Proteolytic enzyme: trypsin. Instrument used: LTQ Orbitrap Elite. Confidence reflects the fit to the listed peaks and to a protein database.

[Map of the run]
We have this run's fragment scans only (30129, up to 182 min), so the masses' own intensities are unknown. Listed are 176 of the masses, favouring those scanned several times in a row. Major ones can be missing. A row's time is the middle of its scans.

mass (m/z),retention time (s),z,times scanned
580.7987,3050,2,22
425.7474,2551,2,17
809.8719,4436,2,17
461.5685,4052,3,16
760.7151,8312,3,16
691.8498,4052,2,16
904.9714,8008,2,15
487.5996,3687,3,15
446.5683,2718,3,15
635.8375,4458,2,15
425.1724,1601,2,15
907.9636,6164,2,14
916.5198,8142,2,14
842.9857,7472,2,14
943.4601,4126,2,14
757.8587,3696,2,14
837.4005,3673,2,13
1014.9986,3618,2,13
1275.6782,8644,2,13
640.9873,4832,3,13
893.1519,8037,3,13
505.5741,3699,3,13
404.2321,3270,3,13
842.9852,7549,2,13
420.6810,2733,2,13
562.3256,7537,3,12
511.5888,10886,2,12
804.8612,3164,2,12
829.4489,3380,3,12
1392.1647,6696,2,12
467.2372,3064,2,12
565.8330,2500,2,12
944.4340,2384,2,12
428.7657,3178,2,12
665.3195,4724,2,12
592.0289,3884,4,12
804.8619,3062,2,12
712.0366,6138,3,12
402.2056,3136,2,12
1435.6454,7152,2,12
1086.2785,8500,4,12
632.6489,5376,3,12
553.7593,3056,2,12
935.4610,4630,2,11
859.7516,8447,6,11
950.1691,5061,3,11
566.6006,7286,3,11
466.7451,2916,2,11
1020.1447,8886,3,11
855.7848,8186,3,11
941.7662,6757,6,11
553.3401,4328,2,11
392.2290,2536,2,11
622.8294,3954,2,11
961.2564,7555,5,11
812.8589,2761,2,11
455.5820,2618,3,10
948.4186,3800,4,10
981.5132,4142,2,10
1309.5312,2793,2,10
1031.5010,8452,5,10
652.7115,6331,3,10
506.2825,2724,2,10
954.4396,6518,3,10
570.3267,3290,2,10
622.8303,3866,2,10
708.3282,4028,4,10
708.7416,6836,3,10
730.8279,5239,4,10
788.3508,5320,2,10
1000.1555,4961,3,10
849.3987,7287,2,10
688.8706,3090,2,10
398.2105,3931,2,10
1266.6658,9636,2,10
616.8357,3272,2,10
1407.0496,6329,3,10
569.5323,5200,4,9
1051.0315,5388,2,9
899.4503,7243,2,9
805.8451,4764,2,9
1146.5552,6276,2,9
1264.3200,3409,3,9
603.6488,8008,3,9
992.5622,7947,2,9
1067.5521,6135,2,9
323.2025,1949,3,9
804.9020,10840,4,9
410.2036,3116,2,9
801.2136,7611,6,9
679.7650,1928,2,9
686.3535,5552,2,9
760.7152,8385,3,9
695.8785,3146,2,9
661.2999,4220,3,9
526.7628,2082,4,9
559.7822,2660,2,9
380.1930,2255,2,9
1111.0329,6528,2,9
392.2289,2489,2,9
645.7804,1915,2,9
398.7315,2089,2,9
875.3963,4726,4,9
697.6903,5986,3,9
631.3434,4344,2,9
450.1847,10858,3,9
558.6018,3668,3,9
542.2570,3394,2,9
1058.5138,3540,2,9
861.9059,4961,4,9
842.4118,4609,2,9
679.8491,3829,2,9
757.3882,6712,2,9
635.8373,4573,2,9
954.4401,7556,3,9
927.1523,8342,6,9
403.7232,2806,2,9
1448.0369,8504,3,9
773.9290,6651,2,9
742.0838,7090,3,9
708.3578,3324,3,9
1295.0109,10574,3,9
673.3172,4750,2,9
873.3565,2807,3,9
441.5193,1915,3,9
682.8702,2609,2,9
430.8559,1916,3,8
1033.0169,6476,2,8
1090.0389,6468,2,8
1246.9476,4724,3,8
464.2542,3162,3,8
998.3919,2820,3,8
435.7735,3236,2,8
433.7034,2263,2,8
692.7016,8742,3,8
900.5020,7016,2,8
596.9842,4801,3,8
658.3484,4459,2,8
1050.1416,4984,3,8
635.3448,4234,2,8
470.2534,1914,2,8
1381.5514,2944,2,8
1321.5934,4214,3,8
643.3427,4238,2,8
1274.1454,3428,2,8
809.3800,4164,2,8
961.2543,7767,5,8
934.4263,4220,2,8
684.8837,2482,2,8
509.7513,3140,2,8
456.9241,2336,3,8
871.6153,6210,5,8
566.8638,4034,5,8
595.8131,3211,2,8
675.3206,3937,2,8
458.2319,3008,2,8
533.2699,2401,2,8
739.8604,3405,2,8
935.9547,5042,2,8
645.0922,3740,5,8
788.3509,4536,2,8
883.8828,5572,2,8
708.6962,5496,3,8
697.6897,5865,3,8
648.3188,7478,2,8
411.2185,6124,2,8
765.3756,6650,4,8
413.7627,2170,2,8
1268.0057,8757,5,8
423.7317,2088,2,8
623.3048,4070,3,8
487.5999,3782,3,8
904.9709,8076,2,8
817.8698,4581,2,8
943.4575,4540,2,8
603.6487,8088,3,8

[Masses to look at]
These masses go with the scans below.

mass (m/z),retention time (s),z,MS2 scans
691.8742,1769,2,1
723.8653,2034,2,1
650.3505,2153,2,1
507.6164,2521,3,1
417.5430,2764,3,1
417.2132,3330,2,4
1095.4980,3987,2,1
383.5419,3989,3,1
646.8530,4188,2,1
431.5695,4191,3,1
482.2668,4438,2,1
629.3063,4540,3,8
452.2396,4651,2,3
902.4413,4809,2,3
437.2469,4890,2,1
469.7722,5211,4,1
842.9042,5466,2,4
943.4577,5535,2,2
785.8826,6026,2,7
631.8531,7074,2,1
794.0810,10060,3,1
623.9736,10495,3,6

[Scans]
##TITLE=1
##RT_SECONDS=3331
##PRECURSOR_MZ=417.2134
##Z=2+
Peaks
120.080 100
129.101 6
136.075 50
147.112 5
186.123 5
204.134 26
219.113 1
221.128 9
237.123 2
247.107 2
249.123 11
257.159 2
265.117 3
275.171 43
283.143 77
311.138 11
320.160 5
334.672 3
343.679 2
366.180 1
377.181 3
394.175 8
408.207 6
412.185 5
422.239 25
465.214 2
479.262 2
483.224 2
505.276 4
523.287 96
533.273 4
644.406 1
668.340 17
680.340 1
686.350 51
Ion assignments: 120.080 (imm F), 523.287 (y5), 283.143 (a2), 686.350 (y6), 136.075 (imm Y), 275.171 (y3), 204.134 (y2), 422.239 (y4), 668.340 (y6-H2O), 249.123 (internal TF), 311.138 (b2), 221.128 (internal TF-CO), 394.175 (b3-H2O), 129.101 (y1-H2O), 408.207 (precursor-H2O(2+)), 147.112 (y1), 320.160 (internal TFA), 412.185 (b3), 186.123 (y2-H2O), 505.276 (y5-H2O), 377.181 (internal TFAG), 265.117 (internal YT), 334.672 (y6-H2O(2+)), 483.224 (internal YTFA), 237.123 (internal YT-CO), 257.159 (y3-H2O), 247.107 (internal YT-H2O), 343.679 (y6(2+)), 219.113 (internal FA)
Sequences that fit: {"FYTFAGK": "99%"}

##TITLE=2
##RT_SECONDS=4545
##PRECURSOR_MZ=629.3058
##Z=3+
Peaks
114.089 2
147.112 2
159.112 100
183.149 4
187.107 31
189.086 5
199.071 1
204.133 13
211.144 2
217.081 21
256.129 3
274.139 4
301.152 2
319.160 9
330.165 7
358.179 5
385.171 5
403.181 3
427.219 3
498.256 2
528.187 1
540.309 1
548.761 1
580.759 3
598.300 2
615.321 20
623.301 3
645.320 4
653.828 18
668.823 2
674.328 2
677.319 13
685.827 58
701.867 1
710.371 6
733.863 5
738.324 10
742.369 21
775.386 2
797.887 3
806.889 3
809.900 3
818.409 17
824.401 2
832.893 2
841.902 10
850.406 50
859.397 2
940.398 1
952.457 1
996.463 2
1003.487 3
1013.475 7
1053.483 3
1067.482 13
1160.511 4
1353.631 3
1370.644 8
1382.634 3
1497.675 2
Ion assignments: 159.112 (a2), 685.827 (y11(2+)), 850.406 (y14(2+)), 187.107 (b2), 217.081 (internal SE), 742.369 (y12(2+)), 653.828 (y11-CH4SO(2+)), 818.409 (y14-CH4SO(2+)), 677.319 (y11-NH3(2+)), 204.133 (y2), 738.324 (internal PIM(ox)HQD), 1370.644 (y11), 1013.475 (y8), 330.165 (internal SEL), 710.371 (y12-CH4SO(2+)), 733.863 (y12-NH3(2+)), 189.086 (internal SE-CO), 385.171 (b4-H2O), 358.179 (internal PIM(ox)), 274.139 (b3), 1160.511 (y9), 183.149 (internal LP-CO), 580.759 (y9(2+)), 403.181 (b4), 797.887 (y13-H2O(2+)), 623.301 (precursor-H2O(3+)), 806.889 (y13(2+)), 256.129 (b3-H2O), 1353.631 (y11-NH3), 427.219 (internal SELP), 211.144 (internal LP), 301.152 (y3-NH3), 498.256 (b5-H2O), 147.112 (y1), 859.397 (y7-NH3), 832.893 (b14-H2O(2+)), 548.761 (y9-CH4SO(2+)), 528.187 (internal M(ox)HQD), 199.071 (internal SE-H2O)
Sequences that fit: {"SVSELPIM(ox)HQDW(ox)LNGK": "60%", "SVSELPIM(ox)H(ox)QDWLNGK": "10%"}
Positional isomers that this scan does not fully resolve.

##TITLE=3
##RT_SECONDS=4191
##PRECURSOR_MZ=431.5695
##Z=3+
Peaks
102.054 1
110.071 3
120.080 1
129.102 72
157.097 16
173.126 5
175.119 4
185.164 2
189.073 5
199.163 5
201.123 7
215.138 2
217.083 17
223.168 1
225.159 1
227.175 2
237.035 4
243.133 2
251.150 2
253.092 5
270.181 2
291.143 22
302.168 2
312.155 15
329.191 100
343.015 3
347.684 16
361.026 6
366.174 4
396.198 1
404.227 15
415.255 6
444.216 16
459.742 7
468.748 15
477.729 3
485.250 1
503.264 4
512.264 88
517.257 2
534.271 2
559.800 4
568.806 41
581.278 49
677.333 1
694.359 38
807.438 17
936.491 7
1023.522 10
Ion assignments: 329.191 (y3), 512.264 (y9(2+)), 129.102 (a2), 581.278 (y5), 568.806 (y10(2+)), 694.359 (y6), 291.143 (y5(2+)), 217.083 (internal SE), 807.438 (y7), 444.216 (y4), 347.684 (y6(2+)), 157.097 (b2), 404.227 (y7(2+)), 468.748 (y8(2+)), 1023.522 (y9), 936.491 (y8), 459.742 (y8-H2O(2+)), 201.123 (internal IS), 253.092 (internal HD), 175.119 (y1), 503.264 (y9-H2O(2+)), 366.174 (internal IHD), 559.800 (b11(2+)), 110.071 (imm H), 215.138 (internal EI-CO), 227.175 (internal II), 243.133 (internal EI), 270.181 (b3), 251.150 (internal IH), 677.333 (y6-NH3), 102.054 (imm E)
Sequences that fit: {"GVISEIIHDPGR": "99%"}

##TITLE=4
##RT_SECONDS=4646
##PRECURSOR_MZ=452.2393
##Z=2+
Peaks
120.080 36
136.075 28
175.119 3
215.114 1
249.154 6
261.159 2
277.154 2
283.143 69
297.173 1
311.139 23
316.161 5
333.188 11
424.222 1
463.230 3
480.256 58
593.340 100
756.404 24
Ion assignments: 593.340 (y5), 283.143 (a2), 480.256 (y4), 120.080 (imm F), 136.075 (imm Y), 756.404 (y6), 311.139 (b2), 333.188 (y3), 316.161 (y3-NH3), 175.119 (y1), 463.230 (y4-NH3), 261.159 (internal IF), 277.154 (internal YI), 424.222 (b3), 215.114 (y2-NH3), 297.173 (y5(2+))
Sequences that fit: {"FYIFTGR": "99%"}

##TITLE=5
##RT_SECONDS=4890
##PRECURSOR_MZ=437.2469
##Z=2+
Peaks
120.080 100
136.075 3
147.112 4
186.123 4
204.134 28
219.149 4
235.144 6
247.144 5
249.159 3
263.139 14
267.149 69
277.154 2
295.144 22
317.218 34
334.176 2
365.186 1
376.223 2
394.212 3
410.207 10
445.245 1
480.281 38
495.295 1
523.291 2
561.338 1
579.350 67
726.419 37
Ion assignments: 120.080 (imm F), 267.149 (a2), 579.350 (y5), 480.281 (y4), 726.419 (y6), 317.218 (y3), 204.134 (y2), 295.144 (b2), 263.139 (internal VY), 410.207 (internal FVY), 235.144 (internal VY-CO), 247.144 (internal FV), 219.149 (internal FV-CO), 147.112 (y1), 186.123 (y2-H2O), 249.159 (internal YL-CO), 136.075 (imm Y), 394.212 (b3), 376.223 (internal VYL), 277.154 (internal YL), 334.176 (internal YLG), 523.291 (internal FVYL)
Sequences that fit: {"FFVYLGK": "99%"}

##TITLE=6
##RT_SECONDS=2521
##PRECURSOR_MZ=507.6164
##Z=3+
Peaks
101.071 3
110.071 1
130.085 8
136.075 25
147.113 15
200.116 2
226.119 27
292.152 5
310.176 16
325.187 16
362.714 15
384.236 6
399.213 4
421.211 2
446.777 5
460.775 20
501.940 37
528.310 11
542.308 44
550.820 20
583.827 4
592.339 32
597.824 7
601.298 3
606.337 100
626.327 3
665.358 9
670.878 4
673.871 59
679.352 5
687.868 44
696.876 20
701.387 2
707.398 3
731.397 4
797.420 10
Ion assignments: 606.337 (b10(2+)), 673.871 (y11-H2O(2+)), 542.308 (b9(2+)), 687.868 (b11(2+)), 501.940 (precursor-NH3(3+)), 136.075 (imm Y), 460.775 (b8(2+)), 325.187 (internal LNP), 310.176 (y2), 147.113 (y1), 362.714 (b6(2+)), 797.420 (y6), 130.085 (y1-NH3), 597.824 (b10-NH3(2+)), 384.236 (b3), 679.352 (b11-NH3(2+)), 399.213 (y6(2+)), 626.327 (y10(2+)), 601.298 (y4), 707.398 (b6-NH3), 101.071 (imm Q), 421.211 (y3-NH3)
Sequences that fit: {"RLNPSRPVYQYK": "99%"}

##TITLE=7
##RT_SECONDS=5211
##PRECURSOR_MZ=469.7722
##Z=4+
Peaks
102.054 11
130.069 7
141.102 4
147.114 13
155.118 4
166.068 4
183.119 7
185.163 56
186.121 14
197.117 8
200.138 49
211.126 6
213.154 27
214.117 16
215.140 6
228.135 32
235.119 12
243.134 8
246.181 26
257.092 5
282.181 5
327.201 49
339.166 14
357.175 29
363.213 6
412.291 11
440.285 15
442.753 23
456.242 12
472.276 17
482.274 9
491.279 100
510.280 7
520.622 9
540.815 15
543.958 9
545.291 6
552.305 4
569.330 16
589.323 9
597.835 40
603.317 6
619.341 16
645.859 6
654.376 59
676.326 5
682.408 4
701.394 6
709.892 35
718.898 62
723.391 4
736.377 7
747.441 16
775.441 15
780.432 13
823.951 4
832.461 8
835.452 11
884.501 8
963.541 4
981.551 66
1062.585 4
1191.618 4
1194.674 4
Ion assignments: 491.279 (y8(2+)), 981.551 (y8), 718.898 (y12(2+)), 654.376 (y11(2+)), 185.163 (a2), 200.138 (internal NI-CO), 327.201 (b3), 597.835 (y10(2+)), 709.892 (y12-H2O(2+)), 228.135 (internal NI), 357.175 (internal NIE), 246.181 (y2), 442.753 (y7(2+)), 472.276 (y4), 747.441 (y6), 214.117 (internal VN), 619.341 (y5), 569.330 (b5), 540.815 (y9(2+)), 775.441 (y13(2+)), 440.285 (b4), 339.166 (internal NIE-H2O), 147.114 (y1), 235.119 (internal PH), 456.242 (internal VNIE), 412.291 (a4), 102.054 (imm E), 482.274 (y8-H2O(2+)), 589.323 (y10-NH3(2+)), 884.501 (y7), 832.461 (y14(2+)), 243.134 (internal IE), 736.377 (internal PHKFPE), 510.280 (internal PHKF), 215.140 (internal IE-CO), 363.213 (internal PHK), 645.859 (y11-NH3(2+)), 963.541 (y8-H2O), 823.951 (y14-NH3(2+)), 682.408 (b6), 552.305 (b5-NH3)
Sequences that fit: {"IVNIEINVPHKFPEVK": "99%"}

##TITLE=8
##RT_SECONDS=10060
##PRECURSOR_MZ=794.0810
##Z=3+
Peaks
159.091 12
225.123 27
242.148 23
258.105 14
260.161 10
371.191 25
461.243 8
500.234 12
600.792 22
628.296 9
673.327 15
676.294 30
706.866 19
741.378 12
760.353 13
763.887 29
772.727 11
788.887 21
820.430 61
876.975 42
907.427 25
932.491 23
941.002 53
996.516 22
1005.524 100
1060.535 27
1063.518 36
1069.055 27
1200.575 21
Ion assignments: 1005.524 (y18(2+)), 820.430 (y15(2+)), 941.002 (y17(2+)), 876.975 (y16(2+)), 1063.518 (y10), 763.887 (y14(2+)), 1060.535 (y19-H2O(2+)), 225.123 (b2-H2O), 907.427 (y8), 371.191 (b3), 242.148 (internal LQ), 932.491 (y17-NH3(2+)), 600.792 (y11(2+)), 996.516 (y18-H2O(2+)), 1200.575 (y11), 706.866 (y13(2+)), 673.327 (y6), 760.353 (y7), 500.234 (b4), 741.378 (b6), 628.296 (b5), 461.243 (y4)
Sequences that fit: {"(ac)-SLQEQLLNVIHGVFSPDNATR": "99%"}

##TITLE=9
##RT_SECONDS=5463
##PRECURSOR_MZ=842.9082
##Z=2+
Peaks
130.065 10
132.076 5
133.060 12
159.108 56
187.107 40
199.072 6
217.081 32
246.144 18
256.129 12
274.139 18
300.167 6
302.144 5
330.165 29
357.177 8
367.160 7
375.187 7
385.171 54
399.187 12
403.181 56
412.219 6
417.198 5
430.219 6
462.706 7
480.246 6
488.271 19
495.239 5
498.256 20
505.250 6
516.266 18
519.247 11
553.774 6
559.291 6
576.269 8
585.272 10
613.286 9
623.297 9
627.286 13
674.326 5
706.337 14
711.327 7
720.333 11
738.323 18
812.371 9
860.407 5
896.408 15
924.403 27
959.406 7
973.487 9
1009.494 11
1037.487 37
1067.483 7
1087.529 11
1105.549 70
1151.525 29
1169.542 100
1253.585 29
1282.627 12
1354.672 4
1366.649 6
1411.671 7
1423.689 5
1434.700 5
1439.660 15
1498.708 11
Ion assignments: 1169.542 (y9), 1105.549 (y9-CH4SO), 403.181 (b4), 385.171 (b4-H2O), 187.107 (b2), 217.081 (internal SE), 330.165 (internal SEL), 1151.525 (y9-H2O), 1253.585 (b11), 498.256 (b5-H2O), 488.271 (a5), 738.323 (internal PIM(ox)HQD), 516.266 (b5), 274.139 (b3), 246.144 (y2), 1439.660 (b12), 706.337 (y11(2+)), 627.286 (b11(2+)), 1282.627 (y10), 133.060 (y1), 256.129 (b3-H2O), 720.333 (b12(2+)), 1498.708 (y12), 585.272 (y9(2+)), 623.297 (internal PIM(ox)HQ), 812.371 (y6), 576.269 (y9-H2O(2+)), 959.406 (y7), 711.327 (b12-H2O(2+)), 375.187 (a4), 1411.671 (y11), 199.072 (internal SE-H2O), 1434.700 (y12-CH4SO), 495.239 (internal PIM(ox)H)
Sequences that fit: {"SVSELPIM(ox)HQDWLN": "90%"}

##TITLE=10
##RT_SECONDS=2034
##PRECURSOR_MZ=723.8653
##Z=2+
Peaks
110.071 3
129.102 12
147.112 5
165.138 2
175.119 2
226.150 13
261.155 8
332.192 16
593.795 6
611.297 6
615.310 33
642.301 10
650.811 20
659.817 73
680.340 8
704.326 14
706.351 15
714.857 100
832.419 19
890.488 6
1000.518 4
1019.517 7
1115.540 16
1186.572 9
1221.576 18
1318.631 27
Ion assignments: 714.857 (precursor-H2O(2+)), 659.817 (y12(2+)), 615.310 (y6), 1318.631 (y12), 650.811 (b12(2+)), 832.419 (b7), 1221.576 (y11), 332.192 (y3), 1115.540 (b10), 704.326 (b6), 129.102 (y1-H2O), 642.301 (b12-NH3(2+)), 1186.572 (b11), 261.155 (y2), 1019.517 (y9), 593.795 (b11(2+)), 611.297 (y11(2+)), 147.112 (y1), 1000.518 (b9)
Sequences that fit: {"KPSDEFKPADANK": "99%"}

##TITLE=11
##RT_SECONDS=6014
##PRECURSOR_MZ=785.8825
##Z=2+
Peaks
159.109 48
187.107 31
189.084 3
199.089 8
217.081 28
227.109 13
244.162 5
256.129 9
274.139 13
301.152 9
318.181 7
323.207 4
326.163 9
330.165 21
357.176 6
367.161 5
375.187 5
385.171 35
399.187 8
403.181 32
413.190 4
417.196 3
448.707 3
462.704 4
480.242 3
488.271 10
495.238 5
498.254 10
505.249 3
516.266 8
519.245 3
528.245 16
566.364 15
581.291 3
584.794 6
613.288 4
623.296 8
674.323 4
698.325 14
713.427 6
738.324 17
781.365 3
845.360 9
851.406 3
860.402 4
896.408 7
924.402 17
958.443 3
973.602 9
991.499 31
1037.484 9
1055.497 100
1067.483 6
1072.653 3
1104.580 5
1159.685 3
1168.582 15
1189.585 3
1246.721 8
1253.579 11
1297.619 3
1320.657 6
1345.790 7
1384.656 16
Relative to scan 9, the neutral mass is about 114.05 Da lighter. Shared peaks include that scan's b2, b3, b4, b5 and b11. Moved by the same mass: that scan's y6 to 698.325 (y5 here), y7 to 845.360 (y6 here), y9 to 1055.497 (y8 here), y10 to 1168.582 (y9 here), y11 to 1297.619 (y10 here).
Ion assignments: 1055.497 (y8), 385.171 (b4-H2O), 403.181 (b4), 187.107 (b2), 991.499 (y8-CH4SO), 217.081 (internal SE), 330.165 (internal SEL), 738.324 (internal PIM(ox)HQD), 1384.656 (y11), 1168.582 (y9), 698.325 (y5), 274.139 (b3), 1253.579 (b11), 488.271 (a5), 498.254 (b5-H2O), 1037.484 (y8-H2O), 845.360 (y6), 256.129 (b3-H2O), 516.266 (b5), 623.296 (internal PIM(ox)HQ), 318.181 (y2), 1320.657 (y11-CH4SO), 584.794 (y9(2+)), 1104.580 (y9-CH4SO), 495.238 (internal PIM(ox)H), 375.187 (a4), 519.245 (y8-H2O(2+)), 958.443 (y7), 781.365 (y6-CH4SO), 1189.585 (b11-CH4SO), 1297.619 (y10)
Sequences that fit: {"SVSELPIM(ox)HQDWL": "99%"}

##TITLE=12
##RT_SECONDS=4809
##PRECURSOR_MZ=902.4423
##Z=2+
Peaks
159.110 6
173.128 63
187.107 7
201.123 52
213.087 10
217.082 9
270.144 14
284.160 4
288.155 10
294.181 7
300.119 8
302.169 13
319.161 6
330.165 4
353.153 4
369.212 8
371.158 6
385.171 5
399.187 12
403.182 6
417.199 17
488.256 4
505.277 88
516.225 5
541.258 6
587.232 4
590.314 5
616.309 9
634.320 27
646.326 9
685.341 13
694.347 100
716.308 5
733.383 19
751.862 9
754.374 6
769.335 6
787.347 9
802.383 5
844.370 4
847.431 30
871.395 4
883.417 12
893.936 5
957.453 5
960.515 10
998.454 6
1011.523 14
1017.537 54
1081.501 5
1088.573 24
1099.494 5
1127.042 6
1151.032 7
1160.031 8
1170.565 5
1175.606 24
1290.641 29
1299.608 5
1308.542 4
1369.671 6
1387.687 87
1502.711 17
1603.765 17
Ion assignments: 694.347 (y13(2+)), 505.277 (y4), 1387.687 (y13), 173.128 (a2), 1017.537 (y9), 201.123 (b2), 847.431 (y7), 1290.641 (y12), 634.320 (y5), 1088.573 (y10), 1175.606 (y11), 733.383 (y6), 1502.711 (y14), 417.199 (b4), 1603.765 (y15), 685.341 (y13-H2O(2+)), 302.169 (b3), 399.187 (b4-H2O), 213.087 (internal DP), 960.515 (y8), 217.082 (internal TD), 751.862 (y14(2+)), 616.309 (y5-H2O), 787.347 (b8), 300.119 (internal PDS), 294.181 (y2), 769.335 (b8-H2O), 371.158 (internal PDSA), 1369.671 (y13-H2O), 893.936 (precursor-NH3(2+)), 1170.565 (b12), 1299.608 (b13), 802.383 (y15(2+)), 716.308 (b7), 957.453 (b10), 488.256 (y4-NH3), 284.160 (b3-H2O), 330.165 (internal ITD), 844.370 (b9)
Sequences that fit: {"SITDPDSAGLNVEPNFK": "99%"}

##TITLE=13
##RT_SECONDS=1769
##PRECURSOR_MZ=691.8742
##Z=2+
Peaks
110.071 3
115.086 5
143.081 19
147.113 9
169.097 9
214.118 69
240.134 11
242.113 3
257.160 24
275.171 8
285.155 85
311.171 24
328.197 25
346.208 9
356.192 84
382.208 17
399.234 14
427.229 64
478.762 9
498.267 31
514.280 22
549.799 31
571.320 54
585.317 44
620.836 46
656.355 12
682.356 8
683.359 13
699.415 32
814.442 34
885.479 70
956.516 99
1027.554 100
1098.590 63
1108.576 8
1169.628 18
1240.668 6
Ion assignments: 1027.554 (y10), 956.516 (y9), 285.155 (b4), 356.192 (b5), 885.479 (y8), 214.118 (b3), 427.229 (b6), 1098.590 (y11), 571.320 (y5), 620.836 (y13(2+)), 585.317 (y12(2+)), 814.442 (y7), 699.415 (y6), 549.799 (y11(2+)), 498.267 (b7), 328.197 (y3-H2O), 257.160 (y2-H2O), 514.280 (y10(2+)), 143.081 (b2), 1169.628 (y12), 399.234 (a6), 683.359 (precursor-NH3(2+)), 656.355 (y14(2+)), 147.113 (y1), 346.208 (y3), 478.762 (y9(2+)), 1108.576 (b13), 275.171 (y2), 1240.668 (y13), 115.086 (a2)
Sequences that fit: {"AAAAAAAADKPQAQK": "99%"}

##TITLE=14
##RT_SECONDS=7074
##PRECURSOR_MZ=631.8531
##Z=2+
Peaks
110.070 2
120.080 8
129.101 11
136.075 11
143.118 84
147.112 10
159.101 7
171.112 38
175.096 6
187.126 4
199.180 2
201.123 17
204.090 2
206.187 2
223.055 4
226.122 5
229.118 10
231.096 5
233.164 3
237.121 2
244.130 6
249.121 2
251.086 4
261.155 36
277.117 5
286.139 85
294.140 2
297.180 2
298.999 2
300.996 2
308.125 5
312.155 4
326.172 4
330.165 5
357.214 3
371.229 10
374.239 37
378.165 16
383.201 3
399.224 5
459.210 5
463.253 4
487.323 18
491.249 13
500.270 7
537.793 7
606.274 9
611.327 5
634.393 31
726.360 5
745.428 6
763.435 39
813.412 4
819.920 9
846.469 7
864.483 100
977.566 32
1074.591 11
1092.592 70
Ion assignments: 864.483 (y7), 286.139 (b3), 143.118 (a2), 1092.592 (y9), 763.435 (y6), 171.112 (b2), 374.239 (y3), 261.155 (y2), 977.566 (y8), 634.393 (y5), 487.323 (y4), 201.123 (internal LD-CO), 378.165 (internal TEF), 491.249 (internal LTEF), 1074.591 (y9-H2O), 129.101 (y1-H2O), 229.118 (internal LD), 371.229 (a4), 147.112 (y1), 120.080 (imm F), 846.469 (y7-H2O), 537.793 (y9-H2O(2+)), 500.270 (b5), 244.130 (y2-NH3), 745.428 (y6-H2O), 459.210 (internal DLTE), 330.165 (internal DLT), 231.096 (internal TE), 277.117 (internal EF), 399.224 (b4), 312.155 (internal DLT-H2O), 357.214 (y3-NH3), 249.121 (internal EF-CO)
Sequences that fit: {"GLDLTEFILNK": "99%"}

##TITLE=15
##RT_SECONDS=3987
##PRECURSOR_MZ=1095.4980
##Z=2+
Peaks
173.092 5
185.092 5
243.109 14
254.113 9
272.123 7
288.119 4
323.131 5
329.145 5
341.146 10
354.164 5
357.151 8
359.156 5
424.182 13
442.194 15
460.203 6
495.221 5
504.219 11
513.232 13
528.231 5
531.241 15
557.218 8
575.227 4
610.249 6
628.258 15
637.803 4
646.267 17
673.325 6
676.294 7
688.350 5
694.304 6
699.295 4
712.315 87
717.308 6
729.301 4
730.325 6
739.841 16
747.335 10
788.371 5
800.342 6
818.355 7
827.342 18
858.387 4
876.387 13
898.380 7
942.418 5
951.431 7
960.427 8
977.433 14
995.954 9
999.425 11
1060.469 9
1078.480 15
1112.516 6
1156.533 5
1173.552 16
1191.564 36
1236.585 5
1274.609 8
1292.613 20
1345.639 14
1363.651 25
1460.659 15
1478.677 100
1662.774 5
Ion assignments: nothing assigned
Sequences that fit: no confident match

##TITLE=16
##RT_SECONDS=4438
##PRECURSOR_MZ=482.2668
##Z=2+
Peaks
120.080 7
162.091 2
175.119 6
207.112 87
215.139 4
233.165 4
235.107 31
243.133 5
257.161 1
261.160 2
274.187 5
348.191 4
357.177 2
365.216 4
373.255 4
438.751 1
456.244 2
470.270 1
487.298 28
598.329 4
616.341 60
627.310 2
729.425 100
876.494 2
Ion assignments: 729.425 (y6), 207.112 (a2), 616.341 (y5), 235.107 (b2), 487.298 (y4), 120.080 (imm F), 175.119 (y1), 243.133 (internal LE), 274.187 (y2), 598.329 (y5-H2O), 233.165 (internal FL-CO), 348.191 (b3), 365.216 (y6(2+)), 373.255 (y3), 215.139 (internal LE-CO), 876.494 (y7), 357.177 (internal LEN), 261.160 (internal FL), 456.244 (internal LENV), 257.161 (y2-NH3), 470.270 (y4-NH3), 438.751 (y7(2+))
Sequences that fit: {"SFLENVVR": "99%"}

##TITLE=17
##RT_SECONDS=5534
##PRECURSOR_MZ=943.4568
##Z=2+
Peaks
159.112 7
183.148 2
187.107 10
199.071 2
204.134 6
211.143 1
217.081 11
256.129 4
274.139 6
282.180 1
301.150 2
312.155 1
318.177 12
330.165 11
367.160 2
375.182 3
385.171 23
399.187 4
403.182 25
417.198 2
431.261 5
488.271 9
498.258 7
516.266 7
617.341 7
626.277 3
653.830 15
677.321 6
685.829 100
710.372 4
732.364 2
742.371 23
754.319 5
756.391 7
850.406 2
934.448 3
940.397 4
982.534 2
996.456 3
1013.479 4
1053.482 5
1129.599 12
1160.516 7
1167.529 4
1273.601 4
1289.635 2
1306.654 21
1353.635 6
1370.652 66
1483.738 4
Relative to scan 9, this peptide measures about 201.10 Da heavier. Recurring here: that scan's b2, b3, b4 and b5. Shifted by that mass, divided by the ion's charge: that scan's y6 to 1013.479 (y8 here), y7 to 1160.516 (y9 here), y9 to 1370.652 (y11 here), y9(2+) to 685.829 (y11(2+) here), y10 to 1483.738 (y12 here).
Ion assignments: 685.829 (y11(2+)), 1370.652 (y11), 403.182 (b4), 385.171 (b4-H2O), 742.371 (y12(2+)), 1306.654 (y11-CH4SO), 653.830 (y11-CH4SO(2+)), 318.177 (y3), 330.165 (internal SEL), 217.081 (internal SE), 187.107 (b2), 488.271 (a5), 498.258 (b5-H2O), 1160.516 (y9), 159.112 (a2), 516.266 (b5), 617.341 (y5), 1353.635 (y11-NH3), 677.321 (y11-NH3(2+)), 204.134 (y2), 274.139 (b3), 431.261 (y4), 754.319 (internal PIM(ox)H(ox)QD), 1483.738 (y12), 1273.601 (y10), 1013.479 (y8), 256.129 (b3-H2O), 710.372 (y12-CH4SO(2+)), 996.456 (y8-NH3), 934.448 (precursor-H2O(2+)), 732.364 (y6), 850.406 (y14(2+)), 301.150 (y3-NH3), 199.071 (internal SE-H2O), 183.148 (internal LP-CO), 211.143 (internal LP), 312.155 (internal SEL-H2O)
Sequences that fit: {"SVSELPIM(ox)H(ox)QDWLNGK": "75%"}

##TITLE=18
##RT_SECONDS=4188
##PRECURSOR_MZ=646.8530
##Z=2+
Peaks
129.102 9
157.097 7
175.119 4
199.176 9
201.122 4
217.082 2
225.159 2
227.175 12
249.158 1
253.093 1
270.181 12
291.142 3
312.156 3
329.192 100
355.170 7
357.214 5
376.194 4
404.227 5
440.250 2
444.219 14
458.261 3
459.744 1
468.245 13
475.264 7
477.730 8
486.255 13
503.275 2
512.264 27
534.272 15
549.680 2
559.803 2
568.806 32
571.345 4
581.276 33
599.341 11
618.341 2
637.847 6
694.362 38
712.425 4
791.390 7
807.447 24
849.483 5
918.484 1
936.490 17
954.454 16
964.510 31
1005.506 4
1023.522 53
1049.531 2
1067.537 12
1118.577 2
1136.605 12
The same neutral mass as scan 3, in a different charge state and at about the same time. The peaks in common include that scan's y5, y6, y7, y7(2+), y8, y9, y9(2+) and y10(2+).
Ion assignments: 329.192 (y3), 1023.522 (y9), 694.362 (y6), 581.276 (y5), 568.806 (y10(2+)), 964.510 (b9), 512.264 (y9(2+)), 807.447 (y7), 936.490 (y8), 444.219 (y4), 468.245 (b5-H2O), 486.255 (b5), 270.181 (b3), 1136.605 (y10), 227.175 (internal II), 599.341 (b6), 129.102 (a2), 157.097 (b2), 637.847 (precursor-H2O(2+)), 357.214 (b4), 404.227 (y7(2+)), 849.483 (b8), 175.119 (y1), 712.425 (b7), 1005.506 (y9-H2O), 201.122 (internal IS), 571.345 (a6), 458.261 (a5), 618.341 (y11(2+)), 217.082 (internal SE), 1118.577 (b11), 918.484 (y8-H2O), 459.744 (y8-H2O(2+)), 253.093 (internal HD)
Sequences that fit: {"GVISEIIHDPGR": "99%"}

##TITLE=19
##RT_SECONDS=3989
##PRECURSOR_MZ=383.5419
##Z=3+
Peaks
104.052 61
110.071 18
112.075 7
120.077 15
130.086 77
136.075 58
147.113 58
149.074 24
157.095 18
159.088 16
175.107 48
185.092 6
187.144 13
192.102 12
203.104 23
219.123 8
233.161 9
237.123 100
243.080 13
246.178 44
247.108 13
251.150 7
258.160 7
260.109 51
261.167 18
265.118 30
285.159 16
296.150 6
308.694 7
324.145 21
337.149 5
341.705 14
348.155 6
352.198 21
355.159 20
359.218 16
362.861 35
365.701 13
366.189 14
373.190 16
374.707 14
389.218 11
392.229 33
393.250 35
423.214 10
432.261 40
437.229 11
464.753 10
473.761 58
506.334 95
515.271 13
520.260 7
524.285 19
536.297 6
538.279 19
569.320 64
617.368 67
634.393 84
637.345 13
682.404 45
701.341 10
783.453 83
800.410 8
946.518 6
Ion assignments: nothing assigned
Sequences that fit: not identified

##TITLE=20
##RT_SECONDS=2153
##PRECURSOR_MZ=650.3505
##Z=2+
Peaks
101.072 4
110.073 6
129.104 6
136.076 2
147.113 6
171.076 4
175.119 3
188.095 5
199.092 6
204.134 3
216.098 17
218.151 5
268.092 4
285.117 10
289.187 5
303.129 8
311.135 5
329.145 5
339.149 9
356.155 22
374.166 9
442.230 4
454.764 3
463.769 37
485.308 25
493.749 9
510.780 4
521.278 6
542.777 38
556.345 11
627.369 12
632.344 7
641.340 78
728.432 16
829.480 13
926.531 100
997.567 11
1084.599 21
Ion assignments: 926.531 (y10), 641.340 (precursor-H2O(2+)), 463.769 (y10(2+)), 485.308 (y5), 356.155 (b4-H2O), 1084.599 (y12), 216.098 (b2), 728.432 (y8), 829.480 (y9), 997.567 (y11), 556.345 (y6), 285.117 (b3-H2O), 374.166 (b4), 303.129 (b3), 129.104 (y1-H2O), 147.113 (y1), 289.187 (y3), 218.151 (y2), 442.230 (internal PTTAA), 101.072 (a1), 454.764 (y10-H2O(2+))
Sequences that fit: {"QSSAPTTAAPVAAK": "99%"}

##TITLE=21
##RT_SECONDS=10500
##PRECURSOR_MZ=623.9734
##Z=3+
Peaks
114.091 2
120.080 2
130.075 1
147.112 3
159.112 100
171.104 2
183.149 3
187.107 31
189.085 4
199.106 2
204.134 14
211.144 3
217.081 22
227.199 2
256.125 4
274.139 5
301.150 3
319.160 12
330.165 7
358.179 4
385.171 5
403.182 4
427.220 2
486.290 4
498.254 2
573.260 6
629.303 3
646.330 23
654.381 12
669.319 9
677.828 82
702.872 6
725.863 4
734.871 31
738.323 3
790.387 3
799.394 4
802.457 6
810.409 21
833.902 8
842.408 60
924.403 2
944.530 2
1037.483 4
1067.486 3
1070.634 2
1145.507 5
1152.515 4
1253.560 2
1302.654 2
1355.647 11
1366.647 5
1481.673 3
Ion assignments: 159.112 (a2), 677.828 (y11(2+)), 842.408 (y14(2+)), 187.107 (b2), 217.081 (internal SE), 810.409 (y14-CH4SO(2+)), 204.134 (y2), 669.319 (y11-NH3(2+)), 833.902 (b14(2+)), 330.165 (internal SEL), 274.139 (b3), 385.171 (b4-H2O), 358.179 (internal PIM(ox)), 189.085 (internal SE-CO), 256.125 (b3-H2O), 725.863 (y12-NH3(2+)), 403.182 (b4), 183.149 (internal LP-CO), 301.150 (y3-NH3), 629.303 (y10(2+)), 211.144 (internal LP), 738.323 (internal PIM(ox)HQD), 147.112 (y1), 790.387 (y13-NH3(2+)), 427.220 (internal SELP), 498.254 (b5-H2O)
Sequences that fit: {"SVSELPIM(ox)HQDWLNGK": "35%"}

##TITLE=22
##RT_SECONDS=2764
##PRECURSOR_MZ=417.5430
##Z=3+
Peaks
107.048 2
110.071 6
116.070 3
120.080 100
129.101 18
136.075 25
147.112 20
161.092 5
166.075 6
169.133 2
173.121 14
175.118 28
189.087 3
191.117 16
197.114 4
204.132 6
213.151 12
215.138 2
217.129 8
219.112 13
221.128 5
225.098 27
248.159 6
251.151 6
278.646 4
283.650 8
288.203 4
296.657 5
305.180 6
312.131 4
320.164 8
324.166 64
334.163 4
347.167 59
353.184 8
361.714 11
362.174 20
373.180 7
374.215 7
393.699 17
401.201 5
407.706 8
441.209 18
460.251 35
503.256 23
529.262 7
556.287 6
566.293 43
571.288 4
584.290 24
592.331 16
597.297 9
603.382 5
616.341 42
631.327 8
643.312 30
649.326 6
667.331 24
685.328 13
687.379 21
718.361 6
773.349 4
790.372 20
Ion assignments: 120.080 (imm F), 324.166 (b3), 566.293 (y6), 225.098 (b2), 136.075 (imm Y), 584.290 (b5), 667.331 (y7), 147.112 (y1), 129.101 (y1-H2O), 685.328 (b6), 283.650 (y6(2+)), 556.287 (a5), 305.180 (y3), 649.326 (y7-H2O), 248.159 (y2), 110.071 (imm H), 334.163 (b6-H2O(2+)), 116.070 (y2-NH3(2+))
Sequences that fit: {"SHVPYTFGGGTK": "99%"}

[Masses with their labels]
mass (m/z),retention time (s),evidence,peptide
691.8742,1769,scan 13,AAAAAAAADKPQAQK
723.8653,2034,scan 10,KPSDEFKPADANK
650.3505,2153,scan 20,QSSAPTTAAPVAAK
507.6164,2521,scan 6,RLNPSRPVYQYK
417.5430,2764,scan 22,SHVPYTFGGGTK
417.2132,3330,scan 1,FYTFAGK
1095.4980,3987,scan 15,unknown
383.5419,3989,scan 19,unknown
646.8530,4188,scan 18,GVISEIIHDPGR
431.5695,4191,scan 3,GVISEIIHDPGR
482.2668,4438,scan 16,SFLENVVR
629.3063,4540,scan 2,SVSELPIM(ox)HQDW(ox)LNGK (uncertain)
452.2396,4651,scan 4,FYIFTGR
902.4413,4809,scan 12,SITDPDSAGLNVEPNFK
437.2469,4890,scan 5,FFVYLGK
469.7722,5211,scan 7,IVNIEINVPHKFPEVK
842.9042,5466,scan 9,SVSELPIM(ox)HQDWLN
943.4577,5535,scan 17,SVSELPIM(ox)H(ox)QDWLNGK (uncertain)
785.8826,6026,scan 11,SVSELPIM(ox)HQDWL
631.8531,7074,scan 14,GLDLTEFILNK
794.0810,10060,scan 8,(ac)-SLQEQLLNVIHGVFSPDNATR
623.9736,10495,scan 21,SVSELPIM(ox)HQDWLNGK (only a guess)